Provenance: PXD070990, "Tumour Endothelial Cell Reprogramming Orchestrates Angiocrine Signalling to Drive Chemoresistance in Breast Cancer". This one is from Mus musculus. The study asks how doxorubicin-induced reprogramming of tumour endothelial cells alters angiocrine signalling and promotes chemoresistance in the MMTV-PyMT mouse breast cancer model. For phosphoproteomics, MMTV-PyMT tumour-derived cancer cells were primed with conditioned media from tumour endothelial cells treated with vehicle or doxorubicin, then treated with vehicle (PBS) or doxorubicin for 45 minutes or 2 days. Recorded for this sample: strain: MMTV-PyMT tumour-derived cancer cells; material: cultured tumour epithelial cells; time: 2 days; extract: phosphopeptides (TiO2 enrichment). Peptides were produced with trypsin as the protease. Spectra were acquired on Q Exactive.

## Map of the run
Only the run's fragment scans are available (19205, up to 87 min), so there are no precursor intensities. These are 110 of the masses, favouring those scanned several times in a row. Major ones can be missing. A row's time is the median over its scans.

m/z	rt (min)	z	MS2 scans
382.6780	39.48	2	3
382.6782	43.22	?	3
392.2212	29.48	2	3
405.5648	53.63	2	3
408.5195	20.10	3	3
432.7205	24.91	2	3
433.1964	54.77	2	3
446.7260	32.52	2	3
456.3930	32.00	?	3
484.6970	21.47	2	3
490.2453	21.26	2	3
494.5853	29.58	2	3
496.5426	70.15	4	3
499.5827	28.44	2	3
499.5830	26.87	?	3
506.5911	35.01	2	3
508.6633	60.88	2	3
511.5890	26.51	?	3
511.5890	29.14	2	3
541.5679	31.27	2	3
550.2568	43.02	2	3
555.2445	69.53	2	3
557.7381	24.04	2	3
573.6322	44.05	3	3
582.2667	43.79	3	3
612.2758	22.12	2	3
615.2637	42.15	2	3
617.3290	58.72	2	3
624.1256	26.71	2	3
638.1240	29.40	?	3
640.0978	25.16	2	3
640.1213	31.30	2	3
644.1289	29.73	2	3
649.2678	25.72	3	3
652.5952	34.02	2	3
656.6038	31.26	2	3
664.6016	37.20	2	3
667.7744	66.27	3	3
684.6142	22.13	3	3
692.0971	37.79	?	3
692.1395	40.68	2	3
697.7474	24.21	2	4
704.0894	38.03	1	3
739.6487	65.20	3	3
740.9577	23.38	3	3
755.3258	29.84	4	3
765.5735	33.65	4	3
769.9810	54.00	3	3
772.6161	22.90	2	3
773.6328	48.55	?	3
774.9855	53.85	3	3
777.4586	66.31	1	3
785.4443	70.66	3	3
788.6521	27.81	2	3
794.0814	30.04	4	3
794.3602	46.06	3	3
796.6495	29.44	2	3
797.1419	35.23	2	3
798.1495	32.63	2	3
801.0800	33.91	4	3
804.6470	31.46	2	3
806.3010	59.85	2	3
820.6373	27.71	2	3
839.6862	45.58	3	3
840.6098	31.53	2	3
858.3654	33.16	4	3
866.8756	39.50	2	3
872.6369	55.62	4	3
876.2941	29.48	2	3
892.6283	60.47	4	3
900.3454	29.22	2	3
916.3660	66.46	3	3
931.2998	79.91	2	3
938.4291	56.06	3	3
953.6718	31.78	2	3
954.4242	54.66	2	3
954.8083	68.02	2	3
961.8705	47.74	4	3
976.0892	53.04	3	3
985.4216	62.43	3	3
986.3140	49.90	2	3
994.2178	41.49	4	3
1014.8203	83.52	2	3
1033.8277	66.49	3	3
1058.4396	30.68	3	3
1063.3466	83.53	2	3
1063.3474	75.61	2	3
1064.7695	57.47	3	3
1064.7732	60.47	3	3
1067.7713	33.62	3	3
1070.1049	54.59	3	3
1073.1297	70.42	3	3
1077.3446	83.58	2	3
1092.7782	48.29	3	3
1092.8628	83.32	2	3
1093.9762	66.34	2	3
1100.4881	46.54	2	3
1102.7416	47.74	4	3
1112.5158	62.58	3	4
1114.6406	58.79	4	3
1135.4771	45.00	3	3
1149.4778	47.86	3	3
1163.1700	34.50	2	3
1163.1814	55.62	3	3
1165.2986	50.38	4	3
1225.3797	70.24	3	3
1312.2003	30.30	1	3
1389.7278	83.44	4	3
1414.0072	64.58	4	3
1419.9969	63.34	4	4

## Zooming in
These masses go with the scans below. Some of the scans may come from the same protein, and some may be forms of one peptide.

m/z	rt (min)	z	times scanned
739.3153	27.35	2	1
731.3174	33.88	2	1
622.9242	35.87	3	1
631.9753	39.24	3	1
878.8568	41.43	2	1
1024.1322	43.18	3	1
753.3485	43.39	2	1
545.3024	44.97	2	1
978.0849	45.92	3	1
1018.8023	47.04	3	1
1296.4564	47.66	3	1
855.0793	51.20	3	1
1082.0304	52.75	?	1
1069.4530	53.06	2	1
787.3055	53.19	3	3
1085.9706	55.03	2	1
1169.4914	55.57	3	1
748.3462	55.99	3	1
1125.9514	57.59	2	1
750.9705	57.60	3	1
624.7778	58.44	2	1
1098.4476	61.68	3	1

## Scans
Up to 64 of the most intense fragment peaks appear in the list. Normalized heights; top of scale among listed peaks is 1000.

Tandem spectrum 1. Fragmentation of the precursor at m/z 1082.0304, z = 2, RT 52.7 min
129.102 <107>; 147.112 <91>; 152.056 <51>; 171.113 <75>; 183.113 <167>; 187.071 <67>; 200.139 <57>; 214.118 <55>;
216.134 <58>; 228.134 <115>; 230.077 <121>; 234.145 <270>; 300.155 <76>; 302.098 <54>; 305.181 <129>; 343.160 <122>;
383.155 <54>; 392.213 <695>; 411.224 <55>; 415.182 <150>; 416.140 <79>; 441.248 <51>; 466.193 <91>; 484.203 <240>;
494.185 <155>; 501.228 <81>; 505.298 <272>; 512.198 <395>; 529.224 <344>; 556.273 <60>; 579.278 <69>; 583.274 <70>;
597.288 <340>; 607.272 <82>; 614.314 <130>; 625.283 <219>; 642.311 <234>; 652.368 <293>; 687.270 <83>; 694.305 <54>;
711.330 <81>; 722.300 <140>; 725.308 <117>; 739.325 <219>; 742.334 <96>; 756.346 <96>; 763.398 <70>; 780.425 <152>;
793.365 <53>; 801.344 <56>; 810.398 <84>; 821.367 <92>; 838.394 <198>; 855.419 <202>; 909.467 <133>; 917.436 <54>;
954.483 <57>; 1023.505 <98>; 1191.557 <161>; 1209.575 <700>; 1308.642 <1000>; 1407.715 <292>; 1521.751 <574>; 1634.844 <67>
Shortlist:
#1 LGEDNINVVEGNEQFISASK - 0.99
From: Serine protease 1 (PRSS1, P00760, Bos taurus), a common contaminant
Interpreted peaks:
m/z 129.102: y1-H2O
m/z 147.112: y1
m/z 171.113: b2
m/z 187.071: int GE
m/z 200.139: int NI-CO
m/z 214.118: int NV
m/z 216.134: y2-H2O
m/z 228.134: int NI
m/z 230.077: int DN
m/z 234.145: y2
m/z 300.155: b3
m/z 302.098: int GED
m/z 305.181: y3
m/z 343.160: int DNI
m/z 392.213: y4
m/z 415.182: b4
m/z 416.140: int GEDN
m/z 441.248: int NINV
m/z 501.228: a5
m/z 505.298: y5
m/z 512.198: b5-NH3
m/z 529.224: b5
m/z 614.314: a6
m/z 625.283: b6-NH3
m/z 642.311: b6
m/z 652.368: y6
m/z 739.325: b7-NH3
m/z 756.346: b7
m/z 763.398: y7-NH3
m/z 780.425: y7
m/z 838.394: b8-NH3
m/z 855.419: b8
m/z 909.467: y8
m/z 954.483: b9
m/z 1023.505: y9
m/z 1191.557: y11-H2O
m/z 1209.575: y11
m/z 1308.642: y12
m/z 1407.715: y13
m/z 1521.751: y14
m/z 1634.844: y15

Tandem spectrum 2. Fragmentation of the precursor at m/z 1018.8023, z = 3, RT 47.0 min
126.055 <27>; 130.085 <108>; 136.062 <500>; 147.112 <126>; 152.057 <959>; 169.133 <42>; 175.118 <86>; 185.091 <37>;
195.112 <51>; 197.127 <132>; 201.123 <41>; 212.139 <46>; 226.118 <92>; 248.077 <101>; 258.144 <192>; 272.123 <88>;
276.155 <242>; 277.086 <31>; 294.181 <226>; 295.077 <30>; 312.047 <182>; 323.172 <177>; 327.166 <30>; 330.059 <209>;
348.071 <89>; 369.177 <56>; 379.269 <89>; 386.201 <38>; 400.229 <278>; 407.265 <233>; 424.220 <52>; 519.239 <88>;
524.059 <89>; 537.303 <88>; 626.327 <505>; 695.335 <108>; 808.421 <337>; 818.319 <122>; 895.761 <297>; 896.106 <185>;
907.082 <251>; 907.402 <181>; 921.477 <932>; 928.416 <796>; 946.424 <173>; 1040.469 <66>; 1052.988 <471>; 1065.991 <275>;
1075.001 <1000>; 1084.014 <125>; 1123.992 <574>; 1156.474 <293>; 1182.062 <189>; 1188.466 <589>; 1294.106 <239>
Shortlist:
#1 VGDPPQTLPEEPMEVQGAERTS[+79.9663]PEPQR - 0.80
#2 VGDPPQTLPEEPMEVQGAERT[+79.9663]SPEPQR - 0.10
The site of the modification is ambiguous.
From: Large proline-rich protein BAG6 (Bag6, Q9Z1R2)
Interpreted peaks for the leading candidate:
m/z 175.118: y1
m/z 272.123: b3
m/z 323.172: int PPQ
m/z 327.166: int PQT
m/z 369.177: b4
m/z 400.229: y3
m/z 424.220: int PPQT
m/z 537.303: int PPQTL
m/z 626.327: y5
m/z 695.335: b7
m/z 808.421: b8
m/z 946.424: y16^2+
m/z 1075.001: y19-H3PO4^2+
m/z 1123.992: y19^2+
m/z 1182.062: y21-H3PO4^2+

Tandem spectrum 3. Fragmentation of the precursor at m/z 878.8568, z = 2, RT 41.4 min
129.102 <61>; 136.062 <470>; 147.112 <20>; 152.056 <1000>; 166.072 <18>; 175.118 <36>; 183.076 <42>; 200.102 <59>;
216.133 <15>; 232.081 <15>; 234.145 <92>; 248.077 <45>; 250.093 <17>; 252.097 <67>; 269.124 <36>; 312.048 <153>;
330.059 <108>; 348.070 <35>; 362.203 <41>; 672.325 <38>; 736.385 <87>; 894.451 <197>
Shortlist:
#1 AQS[+79.9663]TDS[+79.9663]LGTSSSLQSK - 0.60
#2 AQS[+79.9663]T[+79.9663]DSLGTSSSLQSK - 0.15
#3 AQST[+79.9663]DS[+79.9663]LGTSSSLQSK - 0.10
The site of the modification is ambiguous.
From: Rab GTPase-binding effector protein 1 (Rabep1, O35551)
Interpreted peaks for the leading candidate:
m/z 129.102: y1-H2O
m/z 147.112: y1
m/z 183.076: b2-NH3
m/z 200.102: b2
m/z 216.133: y2-H2O
m/z 234.145: y2
m/z 269.124: b3-H3PO4
m/z 362.203: y3
m/z 736.385: y7
m/z 894.451: y9

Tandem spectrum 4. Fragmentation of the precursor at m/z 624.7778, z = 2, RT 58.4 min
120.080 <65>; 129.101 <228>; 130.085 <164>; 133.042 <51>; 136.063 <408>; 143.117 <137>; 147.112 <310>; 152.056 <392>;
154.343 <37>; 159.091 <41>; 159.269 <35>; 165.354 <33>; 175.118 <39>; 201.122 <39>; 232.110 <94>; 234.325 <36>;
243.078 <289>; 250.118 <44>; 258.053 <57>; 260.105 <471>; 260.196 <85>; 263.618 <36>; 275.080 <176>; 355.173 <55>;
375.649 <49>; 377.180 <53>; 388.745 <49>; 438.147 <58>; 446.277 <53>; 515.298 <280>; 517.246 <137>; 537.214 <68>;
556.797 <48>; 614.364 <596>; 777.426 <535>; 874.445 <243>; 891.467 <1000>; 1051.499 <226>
Shortlist:
#1 VC[+57.0215]NYVS[+79.9663]WIK - 0.99
From: Serine protease 1 (PRSS1, P00760, Bos taurus), a common contaminant
Interpreted peaks:
m/z 129.101: y1-H2O
m/z 130.085: y1-NH3
m/z 133.042: imm. C(cam)
m/z 147.112: y1
m/z 159.091: imm. W
m/z 232.110: a2
m/z 260.105: b2
m/z 260.196: y2
m/z 275.080: int C[+57.0215]N
m/z 377.180: int NYV
m/z 446.277: y3
m/z 515.298: y4-H3PO4
m/z 537.214: b4
m/z 614.364: y5-H3PO4
m/z 777.426: y6-H3PO4
m/z 891.467: y7-H3PO4
m/z 1051.499: y8-H3PO4

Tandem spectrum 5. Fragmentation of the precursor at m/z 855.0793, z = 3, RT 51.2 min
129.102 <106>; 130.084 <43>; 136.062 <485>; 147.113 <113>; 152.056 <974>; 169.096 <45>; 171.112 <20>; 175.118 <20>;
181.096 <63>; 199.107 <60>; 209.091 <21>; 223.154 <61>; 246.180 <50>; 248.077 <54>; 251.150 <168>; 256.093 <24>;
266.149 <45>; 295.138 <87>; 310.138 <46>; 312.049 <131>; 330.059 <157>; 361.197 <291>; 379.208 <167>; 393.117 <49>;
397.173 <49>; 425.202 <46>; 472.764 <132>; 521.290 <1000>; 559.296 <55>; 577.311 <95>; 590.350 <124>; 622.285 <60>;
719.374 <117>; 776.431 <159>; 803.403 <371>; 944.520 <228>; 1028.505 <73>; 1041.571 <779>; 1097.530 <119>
Shortlist:
#1 HLQPTPEPQS[+79.9663]PTEPPAWGSSIVK - 0.95
From: DENN domain-containing protein 4C (Dennd4c, A6H8H2)
Interpreted peaks:
m/z 129.102: y1-H2O
m/z 130.084: y1-NH3
m/z 147.113: y1
m/z 169.096: int PA
m/z 171.112: int PT-CO
m/z 181.096: int PT-H2O
m/z 199.107: int PT
m/z 223.154: a2
m/z 246.180: y2
m/z 251.150: b2
m/z 266.149: int PPA
m/z 361.197: b3-H2O
m/z 379.208: b3
m/z 393.117: int PQS[+79.9663]
m/z 425.202: int PTPE
m/z 472.764: y9^2+
m/z 521.290: y10^2+
m/z 559.296: b5-H2O
m/z 577.311: b5
m/z 590.350: y6
m/z 719.374: y14-H3PO4^2+
m/z 776.431: y7
m/z 803.403: b7
m/z 944.520: y9
m/z 1028.505: b9
m/z 1041.571: y10
m/z 1097.530: b10-H3PO4

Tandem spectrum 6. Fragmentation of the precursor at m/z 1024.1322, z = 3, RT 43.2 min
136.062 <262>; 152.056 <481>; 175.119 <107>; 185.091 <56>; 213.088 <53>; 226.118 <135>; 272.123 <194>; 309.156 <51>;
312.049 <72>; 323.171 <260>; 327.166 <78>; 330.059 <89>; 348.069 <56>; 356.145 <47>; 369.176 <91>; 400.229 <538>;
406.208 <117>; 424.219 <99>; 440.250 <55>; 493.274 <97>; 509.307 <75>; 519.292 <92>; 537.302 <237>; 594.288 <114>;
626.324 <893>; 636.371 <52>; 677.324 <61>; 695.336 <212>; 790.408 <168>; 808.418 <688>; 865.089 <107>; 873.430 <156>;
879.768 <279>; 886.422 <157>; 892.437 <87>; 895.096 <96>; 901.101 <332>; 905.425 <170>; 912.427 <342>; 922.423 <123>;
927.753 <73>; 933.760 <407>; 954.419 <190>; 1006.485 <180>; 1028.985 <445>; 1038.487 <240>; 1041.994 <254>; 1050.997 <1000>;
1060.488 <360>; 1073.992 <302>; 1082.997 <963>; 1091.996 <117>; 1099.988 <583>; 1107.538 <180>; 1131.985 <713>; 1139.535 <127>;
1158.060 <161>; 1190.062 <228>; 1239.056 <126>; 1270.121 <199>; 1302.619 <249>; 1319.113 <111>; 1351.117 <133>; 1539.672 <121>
Shortlist:
#1 VGDPPQTLPEEPM[+15.9949]EVQGAERTS[+79.9663]PEPQR - 0.45
#2 VGDPPQTLPEEPM[+15.9949]EVQGAERT[+79.9663]SPEPQR - 0.45
The site of the modification is ambiguous.
From: Large proline-rich protein BAG6 (Bag6, Q9Z1R2)
Interpreted peaks for the leading candidate:
m/z 175.119: y1
m/z 272.123: b3
m/z 309.156: int PQT-H2O
m/z 323.171: int PPQ
m/z 327.166: int PQT
m/z 356.145: int PEE
m/z 369.176: b4
m/z 400.229: y3
m/z 424.219: int PPQT
m/z 440.250: int PQTL
m/z 537.302: int PPQTL
m/z 594.288: b6
m/z 626.324: y5
m/z 677.324: b7-H2O
m/z 695.336: b7
m/z 790.408: b8-H2O
m/z 808.418: b8
m/z 905.425: y16-H3PO4^2+
m/z 922.423: y16-CH4SO^2+
m/z 933.760: y24^3+
m/z 954.419: y16^2+
m/z 1082.997: y19-H3PO4^2+
m/z 1099.988: y19-CH4SO^2+
m/z 1131.985: y19^2+
m/z 1139.535: b21^2+
m/z 1190.062: y21-H3PO4^2+
m/z 1239.056: y21^2+
m/z 1302.619: y23-H3PO4^2+

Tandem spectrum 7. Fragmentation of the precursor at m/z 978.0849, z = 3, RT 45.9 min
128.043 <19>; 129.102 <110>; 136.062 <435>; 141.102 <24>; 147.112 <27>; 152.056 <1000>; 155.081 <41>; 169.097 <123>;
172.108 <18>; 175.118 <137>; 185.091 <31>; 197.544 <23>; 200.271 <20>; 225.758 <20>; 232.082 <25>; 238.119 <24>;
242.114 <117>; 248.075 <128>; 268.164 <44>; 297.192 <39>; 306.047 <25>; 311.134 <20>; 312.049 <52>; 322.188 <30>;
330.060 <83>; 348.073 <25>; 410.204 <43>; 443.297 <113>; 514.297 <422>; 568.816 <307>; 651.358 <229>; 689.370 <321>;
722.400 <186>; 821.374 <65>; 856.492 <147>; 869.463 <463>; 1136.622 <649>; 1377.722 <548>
Shortlist:
#1 SC[+57.0215]S[+79.9663]M[+15.9949]ELHGEGNQEPGSPAVFAHPLER - 0.75
#2 S[+79.9663]C[+57.0215]SM[+15.9949]ELHGEGNQEPGSPAVFAHPLER - 0.15
The site of the modification is ambiguous.
From: DENN domain-containing protein 4C (Dennd4c, A6H8H2)
Interpreted peaks for the leading candidate:
m/z 141.102: int PA-CO
m/z 155.081: int PG
m/z 169.097: int PA
m/z 175.118: y1
m/z 185.091: int SP
m/z 242.114: int PGS
m/z 268.164: int PAV
m/z 410.204: int PGSPA
m/z 514.297: y4
m/z 568.816: y10^2+
m/z 651.358: y5
m/z 689.370: y13^2+
m/z 722.400: y6
m/z 869.463: y7
m/z 1136.622: y10
m/z 1377.722: y13

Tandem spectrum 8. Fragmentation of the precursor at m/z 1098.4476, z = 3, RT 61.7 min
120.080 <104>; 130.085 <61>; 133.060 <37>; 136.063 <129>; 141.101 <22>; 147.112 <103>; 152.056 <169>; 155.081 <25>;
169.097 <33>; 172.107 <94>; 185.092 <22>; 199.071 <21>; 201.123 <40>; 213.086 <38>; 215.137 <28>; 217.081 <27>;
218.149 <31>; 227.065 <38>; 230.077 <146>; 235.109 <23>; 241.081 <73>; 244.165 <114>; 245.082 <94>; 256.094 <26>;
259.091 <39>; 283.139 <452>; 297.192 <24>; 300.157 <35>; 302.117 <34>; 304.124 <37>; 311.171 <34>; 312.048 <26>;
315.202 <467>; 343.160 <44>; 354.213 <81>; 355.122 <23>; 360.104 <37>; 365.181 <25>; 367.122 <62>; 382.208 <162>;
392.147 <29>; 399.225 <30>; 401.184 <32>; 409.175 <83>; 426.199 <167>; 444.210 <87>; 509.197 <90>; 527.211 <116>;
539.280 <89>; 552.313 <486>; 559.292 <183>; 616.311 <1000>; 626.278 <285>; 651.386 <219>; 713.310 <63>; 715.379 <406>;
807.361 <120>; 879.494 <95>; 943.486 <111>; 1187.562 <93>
Shortlist:
#1 EDPGQVSSFFNSEEAES[+79.9663]GEDEDIVGPM[+15.9949]PAK - 0.45
#2 EDPGQVSS[+79.9663]FFNSEEAESGEDEDIVGPM[+15.9949]PAK - 0.25
#3 EDPGQVSSFFNS[+79.9663]EEAESGEDEDIVGPM[+15.9949]PAK - 0.15
The site of the modification is ambiguous.
From: GPALPP motifs-containing protein 1 (Gpalpp1, Q69ZC8)
Interpreted peaks for the leading candidate:
m/z 120.080: imm. F
m/z 130.085: y1-NH3
m/z 141.101: int PA-CO
m/z 147.112: y1
m/z 155.081: int PG
m/z 169.097: int PA
m/z 185.092: int DP-CO
m/z 201.123: y2-NH3
m/z 213.086: int DP
m/z 217.081: a2
m/z 218.149: y2
m/z 227.065: b2-H2O
m/z 235.109: int SF
m/z 241.081: int EE-H2O
m/z 259.091: int EE
m/z 283.139: int PGQ
m/z 297.192: y3-H2O
m/z 302.117: int GPM[+15.9949]
m/z 315.202: y3
m/z 360.104: int DED
m/z 382.208: int PGQV
m/z 401.184: int VGPM[+15.9949]
m/z 509.197: b5-H2O
m/z 527.211: b5
m/z 552.313: y6-CH4SO
m/z 559.292: y5
m/z 616.311: y6
m/z 626.278: b6
m/z 713.310: b7
m/z 715.379: y7
m/z 879.494: y9-CH4SO
m/z 943.486: y9
m/z 1187.562: y11

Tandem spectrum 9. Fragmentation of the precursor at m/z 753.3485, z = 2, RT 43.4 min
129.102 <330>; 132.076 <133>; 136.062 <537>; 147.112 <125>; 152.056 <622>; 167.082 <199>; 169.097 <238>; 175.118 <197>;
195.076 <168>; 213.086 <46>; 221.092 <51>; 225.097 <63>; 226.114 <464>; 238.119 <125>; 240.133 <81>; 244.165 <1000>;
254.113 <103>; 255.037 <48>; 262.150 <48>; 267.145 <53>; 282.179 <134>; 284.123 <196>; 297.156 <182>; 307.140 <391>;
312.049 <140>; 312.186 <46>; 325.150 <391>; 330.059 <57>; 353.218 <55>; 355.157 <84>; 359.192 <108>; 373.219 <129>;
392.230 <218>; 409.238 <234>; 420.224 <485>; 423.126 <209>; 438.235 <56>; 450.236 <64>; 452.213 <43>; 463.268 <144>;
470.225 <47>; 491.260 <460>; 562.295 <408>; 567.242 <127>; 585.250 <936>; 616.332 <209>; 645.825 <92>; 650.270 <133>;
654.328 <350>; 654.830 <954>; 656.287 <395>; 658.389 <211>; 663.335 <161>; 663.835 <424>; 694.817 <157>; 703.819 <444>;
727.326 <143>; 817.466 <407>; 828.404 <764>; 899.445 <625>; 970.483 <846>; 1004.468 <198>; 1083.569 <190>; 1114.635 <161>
Shortlist:
#1 SS[+79.9663]PALAAPDASVDPK - 0.80
#2 S[+79.9663]SPALAAPDASVDPK - 0.15
The site of the modification is ambiguous.
From: AT-rich interactive domain-containing protein 1B (Arid1b, E9Q4N7)
Interpreted peaks for the leading candidate:
m/z 129.102: y1-H2O
m/z 147.112: y1
m/z 240.133: int AAP
m/z 244.165: y2
m/z 254.113: b3-H3PO4
m/z 255.037: b2
m/z 282.179: int PAL
m/z 284.123: int APD
m/z 325.150: b4-H3PO4
m/z 353.218: int PALA
m/z 359.192: y3
m/z 423.126: b4
m/z 438.235: b5-H3PO4
m/z 470.225: int PDASV
m/z 585.250: int PDASVD
m/z 616.332: y6
m/z 828.404: y8
m/z 899.445: y9
m/z 970.483: y10
m/z 1083.569: y11

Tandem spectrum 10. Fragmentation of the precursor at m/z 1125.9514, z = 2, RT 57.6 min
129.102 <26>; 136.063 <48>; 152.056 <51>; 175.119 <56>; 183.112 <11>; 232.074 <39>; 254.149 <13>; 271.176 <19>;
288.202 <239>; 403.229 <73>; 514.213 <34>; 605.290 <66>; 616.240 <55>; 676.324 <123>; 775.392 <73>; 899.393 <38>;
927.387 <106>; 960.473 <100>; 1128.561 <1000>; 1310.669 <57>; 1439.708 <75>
Shortlist:
#1 AC[+57.0215]S[+79.9663]DSLES[+79.9663]IPAGQVASDDLR - 0.60
#2 AC[+57.0215]SDS[+79.9663]LES[+79.9663]IPAGQVASDDLR - 0.40
The site of the modification is ambiguous.
From: Nischarin (Nisch, Q80TM9)
Interpreted peaks for the leading candidate:
m/z 175.119: y1
m/z 232.074: b2
m/z 271.176: y2-NH3
m/z 288.202: y2
m/z 403.229: y3
m/z 605.290: y5
m/z 616.240: b6-H3PO4
m/z 676.324: y6
m/z 775.392: y7
m/z 960.473: y9
m/z 1128.561: y11
m/z 1310.669: y13-H3PO4
m/z 1439.708: y14-H3PO4

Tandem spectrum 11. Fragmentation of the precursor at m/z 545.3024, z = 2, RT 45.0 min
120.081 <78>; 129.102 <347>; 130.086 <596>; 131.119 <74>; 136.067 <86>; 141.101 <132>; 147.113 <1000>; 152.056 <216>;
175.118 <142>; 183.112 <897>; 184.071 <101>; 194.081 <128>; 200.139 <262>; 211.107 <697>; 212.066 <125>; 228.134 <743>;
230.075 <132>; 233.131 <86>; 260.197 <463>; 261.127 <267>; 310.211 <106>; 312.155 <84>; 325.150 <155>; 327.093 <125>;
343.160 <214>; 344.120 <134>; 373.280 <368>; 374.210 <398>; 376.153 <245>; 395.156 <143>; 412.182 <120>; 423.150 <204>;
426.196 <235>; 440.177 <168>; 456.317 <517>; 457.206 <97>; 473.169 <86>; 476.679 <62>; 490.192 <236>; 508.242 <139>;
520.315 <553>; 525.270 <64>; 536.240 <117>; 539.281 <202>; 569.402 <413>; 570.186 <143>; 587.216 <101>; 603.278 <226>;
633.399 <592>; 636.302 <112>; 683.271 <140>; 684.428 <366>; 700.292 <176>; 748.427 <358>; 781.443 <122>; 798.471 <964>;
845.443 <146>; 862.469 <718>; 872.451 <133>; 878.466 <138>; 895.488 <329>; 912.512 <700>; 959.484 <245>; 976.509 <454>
Shortlist:
#1 LNNDIM[+15.9949]LIK - 0.99
From: Serine protease 1 (PRSS1, P00760, Bos taurus) (or a close relative), a common contaminant
Interpreted peaks:
m/z 129.102: y1-H2O
m/z 130.086: y1-NH3
m/z 147.113: y1
m/z 200.139: a2
m/z 211.107: b2-NH3
m/z 228.134: b2
m/z 230.075: int ND
m/z 233.131: int IM[+15.9949]-CO
m/z 260.197: y2
m/z 261.127: int IM[+15.9949]
m/z 325.150: b3-NH3
m/z 343.160: int NDI
m/z 344.120: int NND
m/z 373.280: y3
m/z 374.210: int IM[+15.9949]L
m/z 376.153: int DIM[+15.9949]
m/z 440.177: b4-NH3
m/z 456.317: y4-CH4SO
m/z 457.206: b4
m/z 490.192: int NDIM[+15.9949]
m/z 520.315: y4
m/z 569.402: y5-CH4SO
m/z 633.399: y5
m/z 684.428: y6-CH4SO
m/z 700.292: b6-NH3
m/z 748.427: y6
m/z 798.471: y7-CH4SO
m/z 845.443: y7-NH3
m/z 862.469: y7
m/z 912.512: y8-CH4SO
m/z 959.484: y8-NH3
m/z 976.509: y8

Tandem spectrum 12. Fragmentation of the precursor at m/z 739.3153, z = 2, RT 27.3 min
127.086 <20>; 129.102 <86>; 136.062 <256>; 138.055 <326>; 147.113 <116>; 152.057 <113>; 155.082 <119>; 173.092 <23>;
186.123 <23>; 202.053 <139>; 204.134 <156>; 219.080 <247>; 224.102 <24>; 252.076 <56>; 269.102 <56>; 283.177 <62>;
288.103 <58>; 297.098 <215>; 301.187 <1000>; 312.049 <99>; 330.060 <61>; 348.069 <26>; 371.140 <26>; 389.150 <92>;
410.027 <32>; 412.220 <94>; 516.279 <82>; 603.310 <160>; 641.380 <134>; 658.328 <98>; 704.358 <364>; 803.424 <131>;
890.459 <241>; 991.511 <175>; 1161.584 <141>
Shortlist:
#1 AM[+15.9949]S[+79.9663]TTSVTSSQPGK - 0.95
From: Drebrin-like protein (Dbnl, Q62418)
Interpreted peaks:
m/z 129.102: y1-H2O
m/z 147.113: y1
m/z 155.082: b2-CH4SO
m/z 186.123: y2-H2O
m/z 204.134: y2
m/z 219.080: b2
m/z 283.177: y3-H2O
m/z 288.103: b3-H3PO4
m/z 301.187: y3
m/z 389.150: b4-H3PO4
m/z 412.220: y4-NH3
m/z 516.279: y5
m/z 603.310: y6
m/z 704.358: y7
m/z 803.424: y8
m/z 890.459: y9
m/z 991.511: y10
m/z 1161.584: y12-H3PO4

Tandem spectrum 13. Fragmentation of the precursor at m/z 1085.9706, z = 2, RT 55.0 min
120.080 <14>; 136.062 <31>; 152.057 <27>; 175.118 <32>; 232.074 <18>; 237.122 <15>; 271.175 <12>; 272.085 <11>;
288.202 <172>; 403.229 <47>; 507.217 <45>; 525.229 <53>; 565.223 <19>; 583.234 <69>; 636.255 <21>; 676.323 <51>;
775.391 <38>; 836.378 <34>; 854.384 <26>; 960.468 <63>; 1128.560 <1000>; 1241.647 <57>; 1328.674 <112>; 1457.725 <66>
Shortlist:
#1 AC[+57.0215]S[+79.9663]DSLESIPAGQVASDDLR - 0.50
#2 AC[+57.0215]SDS[+79.9663]LESIPAGQVASDDLR - 0.45
The site of the modification is ambiguous.
From: Nischarin (Nisch, Q80TM9)
Interpreted peaks for the leading candidate:
m/z 175.118: y1
m/z 232.074: b2
m/z 271.175: y2-NH3
m/z 288.202: y2
m/z 403.229: y3
m/z 676.323: y6
m/z 775.391: y7
m/z 960.468: y9
m/z 1128.560: y11
m/z 1241.647: y12
m/z 1328.674: y13
m/z 1457.725: y14

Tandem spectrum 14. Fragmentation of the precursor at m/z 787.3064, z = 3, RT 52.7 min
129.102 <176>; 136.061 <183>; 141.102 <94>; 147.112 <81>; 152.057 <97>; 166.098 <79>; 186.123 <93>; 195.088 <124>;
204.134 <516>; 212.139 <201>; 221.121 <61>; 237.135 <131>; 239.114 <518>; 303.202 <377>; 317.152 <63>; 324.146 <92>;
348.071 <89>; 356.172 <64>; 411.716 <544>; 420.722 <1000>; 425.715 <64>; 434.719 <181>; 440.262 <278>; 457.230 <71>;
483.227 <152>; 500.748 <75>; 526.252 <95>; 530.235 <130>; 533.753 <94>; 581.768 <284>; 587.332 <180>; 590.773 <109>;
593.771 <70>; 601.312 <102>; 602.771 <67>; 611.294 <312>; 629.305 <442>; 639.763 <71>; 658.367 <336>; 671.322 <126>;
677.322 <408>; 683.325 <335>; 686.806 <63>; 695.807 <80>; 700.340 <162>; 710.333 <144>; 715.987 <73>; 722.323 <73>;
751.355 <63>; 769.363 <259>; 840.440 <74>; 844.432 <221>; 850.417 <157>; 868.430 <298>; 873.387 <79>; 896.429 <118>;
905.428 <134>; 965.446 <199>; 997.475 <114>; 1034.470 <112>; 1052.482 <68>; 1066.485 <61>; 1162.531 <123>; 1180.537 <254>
Shortlist: no reliable match

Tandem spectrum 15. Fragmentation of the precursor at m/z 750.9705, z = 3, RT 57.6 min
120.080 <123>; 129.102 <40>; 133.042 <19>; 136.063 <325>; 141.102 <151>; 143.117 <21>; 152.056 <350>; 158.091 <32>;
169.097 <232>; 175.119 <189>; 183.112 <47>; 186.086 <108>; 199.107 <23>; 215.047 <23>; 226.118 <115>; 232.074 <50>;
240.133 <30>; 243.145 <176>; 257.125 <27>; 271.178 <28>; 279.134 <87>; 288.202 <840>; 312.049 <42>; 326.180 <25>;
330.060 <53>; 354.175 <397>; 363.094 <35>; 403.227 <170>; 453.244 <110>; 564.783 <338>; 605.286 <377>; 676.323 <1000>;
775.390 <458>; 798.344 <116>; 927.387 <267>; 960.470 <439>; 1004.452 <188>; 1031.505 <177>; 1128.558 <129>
Shortlist:
#1 AC[+57.0215]S[+79.9663]DSLES[+79.9663]IPAGQVASDDLR - 0.45
#2 AC[+57.0215]SDS[+79.9663]LES[+79.9663]IPAGQVASDDLR - 0.40
#3 AC[+57.0215]S[+79.9663]DS[+79.9663]LESIPAGQVASDDLR - 0.15
The site of the modification is ambiguous.
From: Nischarin (Nisch, Q80TM9)
Interpreted peaks for the leading candidate:
m/z 133.042: imm. C(cam)
m/z 141.102: int PA-CO
m/z 158.091: y1-NH3
m/z 169.097: int PA
m/z 175.119: y1
m/z 186.086: int GQ
m/z 226.118: int PAG
m/z 232.074: b2
m/z 257.125: int AGQ
m/z 271.178: y2-NH3
m/z 288.202: y2
m/z 354.175: int PAGQ
m/z 403.227: y3
m/z 453.244: int PAGQV
m/z 564.783: y11^2+
m/z 605.286: y5
m/z 676.323: y6
m/z 775.390: y7
m/z 960.470: y9
m/z 1031.505: y10
m/z 1128.558: y11

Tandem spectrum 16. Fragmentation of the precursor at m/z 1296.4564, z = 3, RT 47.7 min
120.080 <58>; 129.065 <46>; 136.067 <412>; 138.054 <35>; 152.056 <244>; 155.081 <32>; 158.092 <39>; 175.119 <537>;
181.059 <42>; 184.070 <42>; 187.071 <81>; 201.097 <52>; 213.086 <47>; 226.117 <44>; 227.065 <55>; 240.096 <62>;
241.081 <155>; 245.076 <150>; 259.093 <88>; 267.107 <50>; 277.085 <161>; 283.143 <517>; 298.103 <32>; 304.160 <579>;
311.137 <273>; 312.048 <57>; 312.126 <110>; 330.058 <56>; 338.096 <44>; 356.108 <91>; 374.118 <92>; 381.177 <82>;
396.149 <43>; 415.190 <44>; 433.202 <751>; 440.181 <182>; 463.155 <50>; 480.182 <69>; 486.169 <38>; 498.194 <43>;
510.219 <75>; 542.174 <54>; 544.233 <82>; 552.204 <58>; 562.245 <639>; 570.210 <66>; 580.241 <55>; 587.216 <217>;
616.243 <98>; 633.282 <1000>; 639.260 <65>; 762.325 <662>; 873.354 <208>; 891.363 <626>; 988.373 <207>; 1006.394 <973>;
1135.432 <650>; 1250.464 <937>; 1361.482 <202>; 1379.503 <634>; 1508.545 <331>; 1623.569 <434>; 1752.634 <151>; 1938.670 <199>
Shortlist:
#1 YFEM[+15.9949]GPPDAEEEEGS[+79.9663]GQGEEDEEDEDEEAEEER - 0.99
From: Nischarin (Nisch, Q80TM9)
Interpreted peaks:
m/z 120.080: imm. F
m/z 155.081: int GP
m/z 158.092: y1-NH3
m/z 175.119: y1
m/z 187.071: int DA
m/z 213.086: int PD
m/z 227.065: int ED-H2O
m/z 241.081: int EE-H2O
m/z 245.076: int ED
m/z 259.093: int EE
m/z 277.085: int EM[+15.9949]
m/z 283.143: a2
m/z 304.160: y2
m/z 311.137: b2
m/z 356.108: int EED-H2O
m/z 374.118: int EED
m/z 381.177: int PPDA
m/z 415.190: y3-H2O
m/z 433.202: y3
m/z 440.181: b3
m/z 510.219: int PPDAE
m/z 544.233: y4-H2O
m/z 562.245: y4
m/z 580.241: b5-CH4SO
m/z 587.216: b4
m/z 633.282: y5
m/z 639.260: int PPDAEE
m/z 762.325: y6
m/z 873.354: y7-H2O
m/z 891.363: y7
m/z 988.373: y8-H2O
m/z 1006.394: y8
m/z 1135.432: y9
m/z 1250.464: y10
m/z 1361.482: y11-H2O
m/z 1379.503: y11
m/z 1508.545: y12
m/z 1623.569: y13
m/z 1938.670: y16

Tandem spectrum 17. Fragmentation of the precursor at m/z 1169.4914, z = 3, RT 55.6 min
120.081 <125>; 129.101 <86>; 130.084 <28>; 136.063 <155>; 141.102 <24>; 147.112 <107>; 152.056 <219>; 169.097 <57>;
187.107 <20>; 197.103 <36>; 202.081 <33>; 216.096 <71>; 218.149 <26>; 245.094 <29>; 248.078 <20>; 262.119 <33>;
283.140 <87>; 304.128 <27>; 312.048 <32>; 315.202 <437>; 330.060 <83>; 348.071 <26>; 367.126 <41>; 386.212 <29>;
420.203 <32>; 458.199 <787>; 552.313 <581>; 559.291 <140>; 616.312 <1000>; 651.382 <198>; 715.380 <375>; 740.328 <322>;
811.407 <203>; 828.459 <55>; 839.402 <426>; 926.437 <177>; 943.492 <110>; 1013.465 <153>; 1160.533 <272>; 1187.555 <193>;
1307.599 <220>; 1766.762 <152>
Shortlist:
#1 GREDPGQVSSFFNSEEAES[+79.9663]GEDEDIVGPM[+15.9949]PAK - 0.90
#2 GREDPGQVSSFFNS[+79.9663]EEAESGEDEDIVGPM[+15.9949]PAK - 0.10
The site of the modification is ambiguous.
From: GPALPP motifs-containing protein 1 (Gpalpp1, Q69ZC8)
Interpreted peaks for the leading candidate:
m/z 120.081: imm. F
m/z 129.101: y1-H2O
m/z 130.084: y1-NH3
m/z 141.102: int PA-CO
m/z 147.112: y1
m/z 169.097: int PA
m/z 187.107: int VS
m/z 197.103: b2-NH3
m/z 202.081: int NS
m/z 218.149: y2
m/z 245.094: int PM[+15.9949]
m/z 262.119: int FN
m/z 283.140: int PGQ
m/z 315.202: y3
m/z 420.203: b8^2+
m/z 458.199: b4
m/z 552.313: y6-CH4SO
m/z 559.291: y5
m/z 616.312: y6
m/z 651.382: y7-CH4SO
m/z 715.380: y7
m/z 740.328: b7
m/z 811.407: a8
m/z 828.459: y8
m/z 839.402: b8
m/z 926.437: b9
m/z 943.492: y9
m/z 1013.465: b10
m/z 1160.533: b11
m/z 1187.555: y11
m/z 1307.599: b12
m/z 1766.762: b16

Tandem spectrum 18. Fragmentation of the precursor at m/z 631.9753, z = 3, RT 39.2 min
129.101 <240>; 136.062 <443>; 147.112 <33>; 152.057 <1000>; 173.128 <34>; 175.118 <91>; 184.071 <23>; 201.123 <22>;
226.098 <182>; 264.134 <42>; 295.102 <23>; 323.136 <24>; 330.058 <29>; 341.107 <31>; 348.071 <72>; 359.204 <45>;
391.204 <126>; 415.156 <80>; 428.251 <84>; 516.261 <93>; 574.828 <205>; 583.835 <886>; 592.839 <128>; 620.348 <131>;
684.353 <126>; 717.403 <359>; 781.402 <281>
Shortlist:
#1 [+42.0106]-SNNGVDIQDKPPAPPM[+15.9949]R - 0.90
From: non-specific serine/threonine protein kinase (Pak1, G5E884)
Interpreted peaks:
m/z 175.118: y1
m/z 341.107: b3-NH3
m/z 359.204: y7-CH4SO^2+
m/z 391.204: y7^2+
m/z 415.156: b4
m/z 516.261: y4
m/z 620.348: y6-CH4SO
m/z 684.353: y6
m/z 717.403: y7-CH4SO
m/z 781.402: y7

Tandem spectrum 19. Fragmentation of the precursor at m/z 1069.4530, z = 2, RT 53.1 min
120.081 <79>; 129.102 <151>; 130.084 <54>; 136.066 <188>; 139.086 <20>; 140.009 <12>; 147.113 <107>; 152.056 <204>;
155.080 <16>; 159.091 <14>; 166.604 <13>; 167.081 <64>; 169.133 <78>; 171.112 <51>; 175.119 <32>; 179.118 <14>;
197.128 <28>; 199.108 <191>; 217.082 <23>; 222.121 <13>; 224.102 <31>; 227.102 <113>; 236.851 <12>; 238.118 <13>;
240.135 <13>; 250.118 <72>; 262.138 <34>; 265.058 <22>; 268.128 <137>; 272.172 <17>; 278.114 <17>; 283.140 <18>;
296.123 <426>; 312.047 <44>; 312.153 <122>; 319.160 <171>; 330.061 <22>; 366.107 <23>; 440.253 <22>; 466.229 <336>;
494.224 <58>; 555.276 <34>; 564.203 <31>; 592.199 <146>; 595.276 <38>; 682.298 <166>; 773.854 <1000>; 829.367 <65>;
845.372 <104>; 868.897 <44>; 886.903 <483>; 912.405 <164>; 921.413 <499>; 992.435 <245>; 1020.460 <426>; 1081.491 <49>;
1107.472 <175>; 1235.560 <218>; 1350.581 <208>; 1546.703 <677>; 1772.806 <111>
Shortlist:
#1 TPS[+79.9663]PEPVDKDFYSEFGDK - 0.99
From: Nischarin (Nisch, Q80TM9)
Interpreted peaks:
m/z 120.081: imm. F
m/z 129.102: y1-H2O
m/z 130.084: y1-NH3
m/z 147.113: y1
m/z 169.133: int PV-CO
m/z 171.112: a2
m/z 197.128: int PV
m/z 199.108: b2
m/z 217.082: int SE
m/z 227.102: int PE
m/z 262.138: y2
m/z 265.058: int PS[+79.9663]
m/z 268.128: b3-H3PO4
m/z 312.153: int PVD
m/z 319.160: y3
m/z 366.107: b3
m/z 440.253: int PVDK
m/z 466.229: y4
m/z 494.224: b5-H3PO4
m/z 555.276: int PVDKD
m/z 564.203: a5
m/z 592.199: b5
m/z 595.276: y5
m/z 682.298: y6
m/z 773.854: y13^2+
m/z 829.367: y14-H2O^2+
m/z 845.372: y7
m/z 886.903: y15^2+
m/z 921.413: y16-H3PO4^2+
m/z 992.435: y8
m/z 1020.460: precursor-H3PO4^2+
m/z 1107.472: y9
m/z 1235.560: y10
m/z 1350.581: y11
m/z 1546.703: y13
m/z 1772.806: y15

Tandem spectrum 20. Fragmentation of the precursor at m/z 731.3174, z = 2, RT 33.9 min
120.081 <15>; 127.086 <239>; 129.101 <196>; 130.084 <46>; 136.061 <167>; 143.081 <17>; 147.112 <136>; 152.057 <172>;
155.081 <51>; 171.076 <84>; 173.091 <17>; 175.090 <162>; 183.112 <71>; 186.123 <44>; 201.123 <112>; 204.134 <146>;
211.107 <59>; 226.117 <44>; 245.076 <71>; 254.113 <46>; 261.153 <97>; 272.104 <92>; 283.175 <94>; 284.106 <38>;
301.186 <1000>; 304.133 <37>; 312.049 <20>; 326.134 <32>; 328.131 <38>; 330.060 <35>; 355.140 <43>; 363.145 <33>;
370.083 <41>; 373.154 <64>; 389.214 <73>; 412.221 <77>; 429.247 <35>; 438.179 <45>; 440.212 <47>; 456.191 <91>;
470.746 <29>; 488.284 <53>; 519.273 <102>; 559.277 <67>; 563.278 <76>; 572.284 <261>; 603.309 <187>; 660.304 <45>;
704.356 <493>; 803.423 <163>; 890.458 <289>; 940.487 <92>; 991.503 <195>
Relative to scan 12, the neutral mass is about 16.00 Da lighter. The peaks in common include scan 12's y1, y2, y3, y6, y7, y8, y9 and y10.
Shortlist:
#1 AMS[+79.9663]TTSVTSSQPGK - 0.98
From: Drebrin-like protein (Dbnl, Q62418)
Interpreted peaks:
m/z 127.086: int PG-CO
m/z 129.101: y1-H2O
m/z 130.084: y1-NH3
m/z 147.112: y1
m/z 155.081: int PG
m/z 175.090: a2
m/z 183.112: int VT-H2O
m/z 186.123: y2-H2O
m/z 201.123: int VT
m/z 204.134: y2
m/z 226.117: int QP
m/z 272.104: b3-H3PO4
m/z 283.175: y3-H2O
m/z 301.186: y3
m/z 370.083: b3
m/z 373.154: b4-H3PO4
m/z 412.221: y4-NH3
m/z 429.247: y4
m/z 603.309: y6
m/z 660.304: b7-H3PO4
m/z 704.356: y7
m/z 803.423: y8
m/z 890.458: y9
m/z 991.503: y10

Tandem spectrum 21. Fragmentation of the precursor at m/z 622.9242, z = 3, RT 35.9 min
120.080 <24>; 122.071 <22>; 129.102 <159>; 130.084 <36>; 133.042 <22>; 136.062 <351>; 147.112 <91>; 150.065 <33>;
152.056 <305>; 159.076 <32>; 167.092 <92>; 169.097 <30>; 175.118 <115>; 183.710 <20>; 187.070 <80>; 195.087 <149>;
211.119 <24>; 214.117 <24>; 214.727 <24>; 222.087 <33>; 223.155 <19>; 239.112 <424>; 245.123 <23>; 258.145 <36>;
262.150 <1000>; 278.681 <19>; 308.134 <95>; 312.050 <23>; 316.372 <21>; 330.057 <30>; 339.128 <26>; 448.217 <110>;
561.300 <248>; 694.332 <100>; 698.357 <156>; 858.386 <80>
Shortlist:
#1 THS[+79.9663]FENVNC[+57.0215]HLADSR - 0.98
From: DENN domain-containing protein 4C (Dennd4c, A6H8H2)
Interpreted peaks:
m/z 120.080: imm. F
m/z 133.042: imm. C(cam)
m/z 159.076: int AD-CO
m/z 175.118: y1
m/z 187.070: int AD
m/z 211.119: a2
m/z 214.117: int NV
m/z 239.112: b2
m/z 245.123: y2-NH3
m/z 262.150: y2
m/z 308.134: b3-H3PO4
m/z 448.217: y4
m/z 561.300: y5
m/z 698.357: y6
m/z 858.386: y7

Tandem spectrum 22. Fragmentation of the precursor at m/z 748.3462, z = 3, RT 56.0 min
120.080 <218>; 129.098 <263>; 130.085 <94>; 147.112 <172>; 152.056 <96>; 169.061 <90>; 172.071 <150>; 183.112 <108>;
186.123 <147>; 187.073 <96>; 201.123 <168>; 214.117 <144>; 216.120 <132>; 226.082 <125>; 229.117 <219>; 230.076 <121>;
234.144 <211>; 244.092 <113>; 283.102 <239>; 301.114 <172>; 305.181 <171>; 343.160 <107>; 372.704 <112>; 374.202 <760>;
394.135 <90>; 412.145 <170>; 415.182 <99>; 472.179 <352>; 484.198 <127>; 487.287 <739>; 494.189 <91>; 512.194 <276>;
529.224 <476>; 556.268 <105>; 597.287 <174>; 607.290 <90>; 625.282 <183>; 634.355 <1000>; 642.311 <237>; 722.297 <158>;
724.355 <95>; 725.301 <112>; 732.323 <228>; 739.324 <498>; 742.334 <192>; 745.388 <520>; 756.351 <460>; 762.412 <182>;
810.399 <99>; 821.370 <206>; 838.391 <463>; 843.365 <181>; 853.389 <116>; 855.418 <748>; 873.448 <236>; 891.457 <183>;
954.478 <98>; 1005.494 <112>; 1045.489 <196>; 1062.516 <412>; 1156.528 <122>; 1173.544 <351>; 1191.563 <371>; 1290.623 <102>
Relative to scan 1, this peptide measures about 79.97 Da heavier. Shared peaks include that scan's b5, b6, b7, b8, b9, y1, y2 and y3. Shifted by that mass: that scan's y4 to 472.179.
Shortlist:
#1 LGEDNINVVEGNEQFIS[+79.9663]ASK - 0.99
From: Serine protease 1 (PRSS1, P00760, Bos taurus), a common contaminant
Interpreted peaks:
m/z 120.080: imm. F
m/z 130.085: y1-NH3
m/z 147.112: y1
m/z 169.061: int GE-H2O
m/z 172.071: int GN
m/z 186.123: int NV-CO
m/z 187.073: int GE
m/z 201.123: int VE-CO
m/z 214.117: int NV
m/z 226.082: int NE-H2O
m/z 229.117: int VE
m/z 230.076: int DN
m/z 234.144: y2
m/z 244.092: int NE
m/z 283.102: int EGN-H2O
m/z 301.114: int EGN
m/z 305.181: y3
m/z 343.160: int DNI
m/z 374.202: y4-H3PO4
m/z 415.182: b4
m/z 472.179: y4
m/z 487.287: y5-H3PO4
m/z 512.194: b5-NH3
m/z 529.224: b5
m/z 625.282: b6-NH3
m/z 634.355: y6-H3PO4
m/z 642.311: b6
m/z 739.324: b7-NH3
m/z 742.334: precursor-H2O^3+
m/z 756.351: b7
m/z 762.412: y7-H3PO4
m/z 838.391: b8-NH3
m/z 843.365: y7-NH3
m/z 855.418: b8
m/z 891.457: y8-H3PO4
m/z 954.478: b9
m/z 1005.494: y9-H3PO4
m/z 1062.516: y10-H3PO4
m/z 1191.563: y11-H3PO4
m/z 1290.623: y12-H3PO4

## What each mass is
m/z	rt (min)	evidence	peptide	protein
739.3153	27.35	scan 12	AM[+15.9949]S[+79.9663]TTSVTSSQPGK	Dbnl
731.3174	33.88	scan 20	AMS[+79.9663]TTSVTSSQPGK	Dbnl
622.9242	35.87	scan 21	THS[+79.9663]FENVNC[+57.0215]HLADSR	Dennd4c
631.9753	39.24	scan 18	[+42.0106]-SNNGVDIQDKPPAPPM[+15.9949]R	Pak1
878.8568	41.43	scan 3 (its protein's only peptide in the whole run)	AQS[+79.9663]TDS[+79.9663]LGTSSSLQSK (site uncertain)	Rabep1 (rests on one peptide)
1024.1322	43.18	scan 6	VGDPPQTLPEEPM[+15.9949]EVQGAERTS[+79.9663]PEPQR (site uncertain)	Bag6
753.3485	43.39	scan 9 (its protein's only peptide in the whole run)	SS[+79.9663]PALAAPDASVDPK (site uncertain)	Arid1b (rests on one peptide)
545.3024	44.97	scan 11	LNNDIM[+15.9949]LIK	PRSS1 of Bos taurus (or a close relative), a contaminant
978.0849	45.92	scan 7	SC[+57.0215]S[+79.9663]M[+15.9949]ELHGEGNQEPGSPAVFAHPLER (site uncertain)	Dennd4c
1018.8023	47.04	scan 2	VGDPPQTLPEEPMEVQGAERTS[+79.9663]PEPQR (site uncertain)	Bag6
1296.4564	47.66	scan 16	YFEM[+15.9949]GPPDAEEEEGS[+79.9663]GQGEEDEEDEDEEAEEER	Nisch
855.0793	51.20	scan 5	HLQPTPEPQS[+79.9663]PTEPPAWGSSIVK	Dennd4c
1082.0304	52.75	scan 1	LGEDNINVVEGNEQFISASK	PRSS1 of Bos taurus, a contaminant
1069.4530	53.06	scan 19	TPS[+79.9663]PEPVDKDFYSEFGDK	Nisch
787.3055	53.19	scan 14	unlabelled	-
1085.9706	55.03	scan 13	AC[+57.0215]S[+79.9663]DSLESIPAGQVASDDLR (site uncertain)	Nisch
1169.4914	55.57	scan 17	GREDPGQVSSFFNSEEAES[+79.9663]GEDEDIVGPM[+15.9949]PAK (site uncertain)	Gpalpp1
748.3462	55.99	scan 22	LGEDNINVVEGNEQFIS[+79.9663]ASK	PRSS1 of Bos taurus, a contaminant
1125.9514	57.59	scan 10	AC[+57.0215]S[+79.9663]DSLES[+79.9663]IPAGQVASDDLR (site uncertain)	Nisch
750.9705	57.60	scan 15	AC[+57.0215]S[+79.9663]DSLES[+79.9663]IPAGQVASDDLR (site uncertain)	Nisch
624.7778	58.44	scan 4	VC[+57.0215]NYVS[+79.9663]WIK	PRSS1 of Bos taurus, a contaminant
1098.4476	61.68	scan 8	EDPGQVSSFFNSEEAES[+79.9663]GEDEDIVGPM[+15.9949]PAK (site uncertain)	Gpalpp1

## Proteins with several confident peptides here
- Scans 1, 4, 11 and 22: 3 peptides of Serine protease 1 (PRSS1, P00760, Bos taurus), a common contaminant. These scans cover residues 73-92, 104-112 and 232-240 of its 246 residues. 1 of the peptides could also come from a close relative.
- Scans 5, 7 and 21: 3 peptides of DENN domain-containing protein 4C (Dennd4c, A6H8H2). These scans cover residues 962-984, 1094-1108 and 1246-1271 of its 1906 residues.
- Scans 8 and 17: 2 peptides of GPALPP motifs-containing protein 1 (Gpalpp1, Q69ZC8). These scans cover residues 128-159 of its 346 residues.
- Scans 10, 13, 15, 16 and 19: 3 peptides of Nischarin (Nisch, Q80TM9). These scans cover residues 541-560, 655-687 and 1371-1388 of its 1593 residues.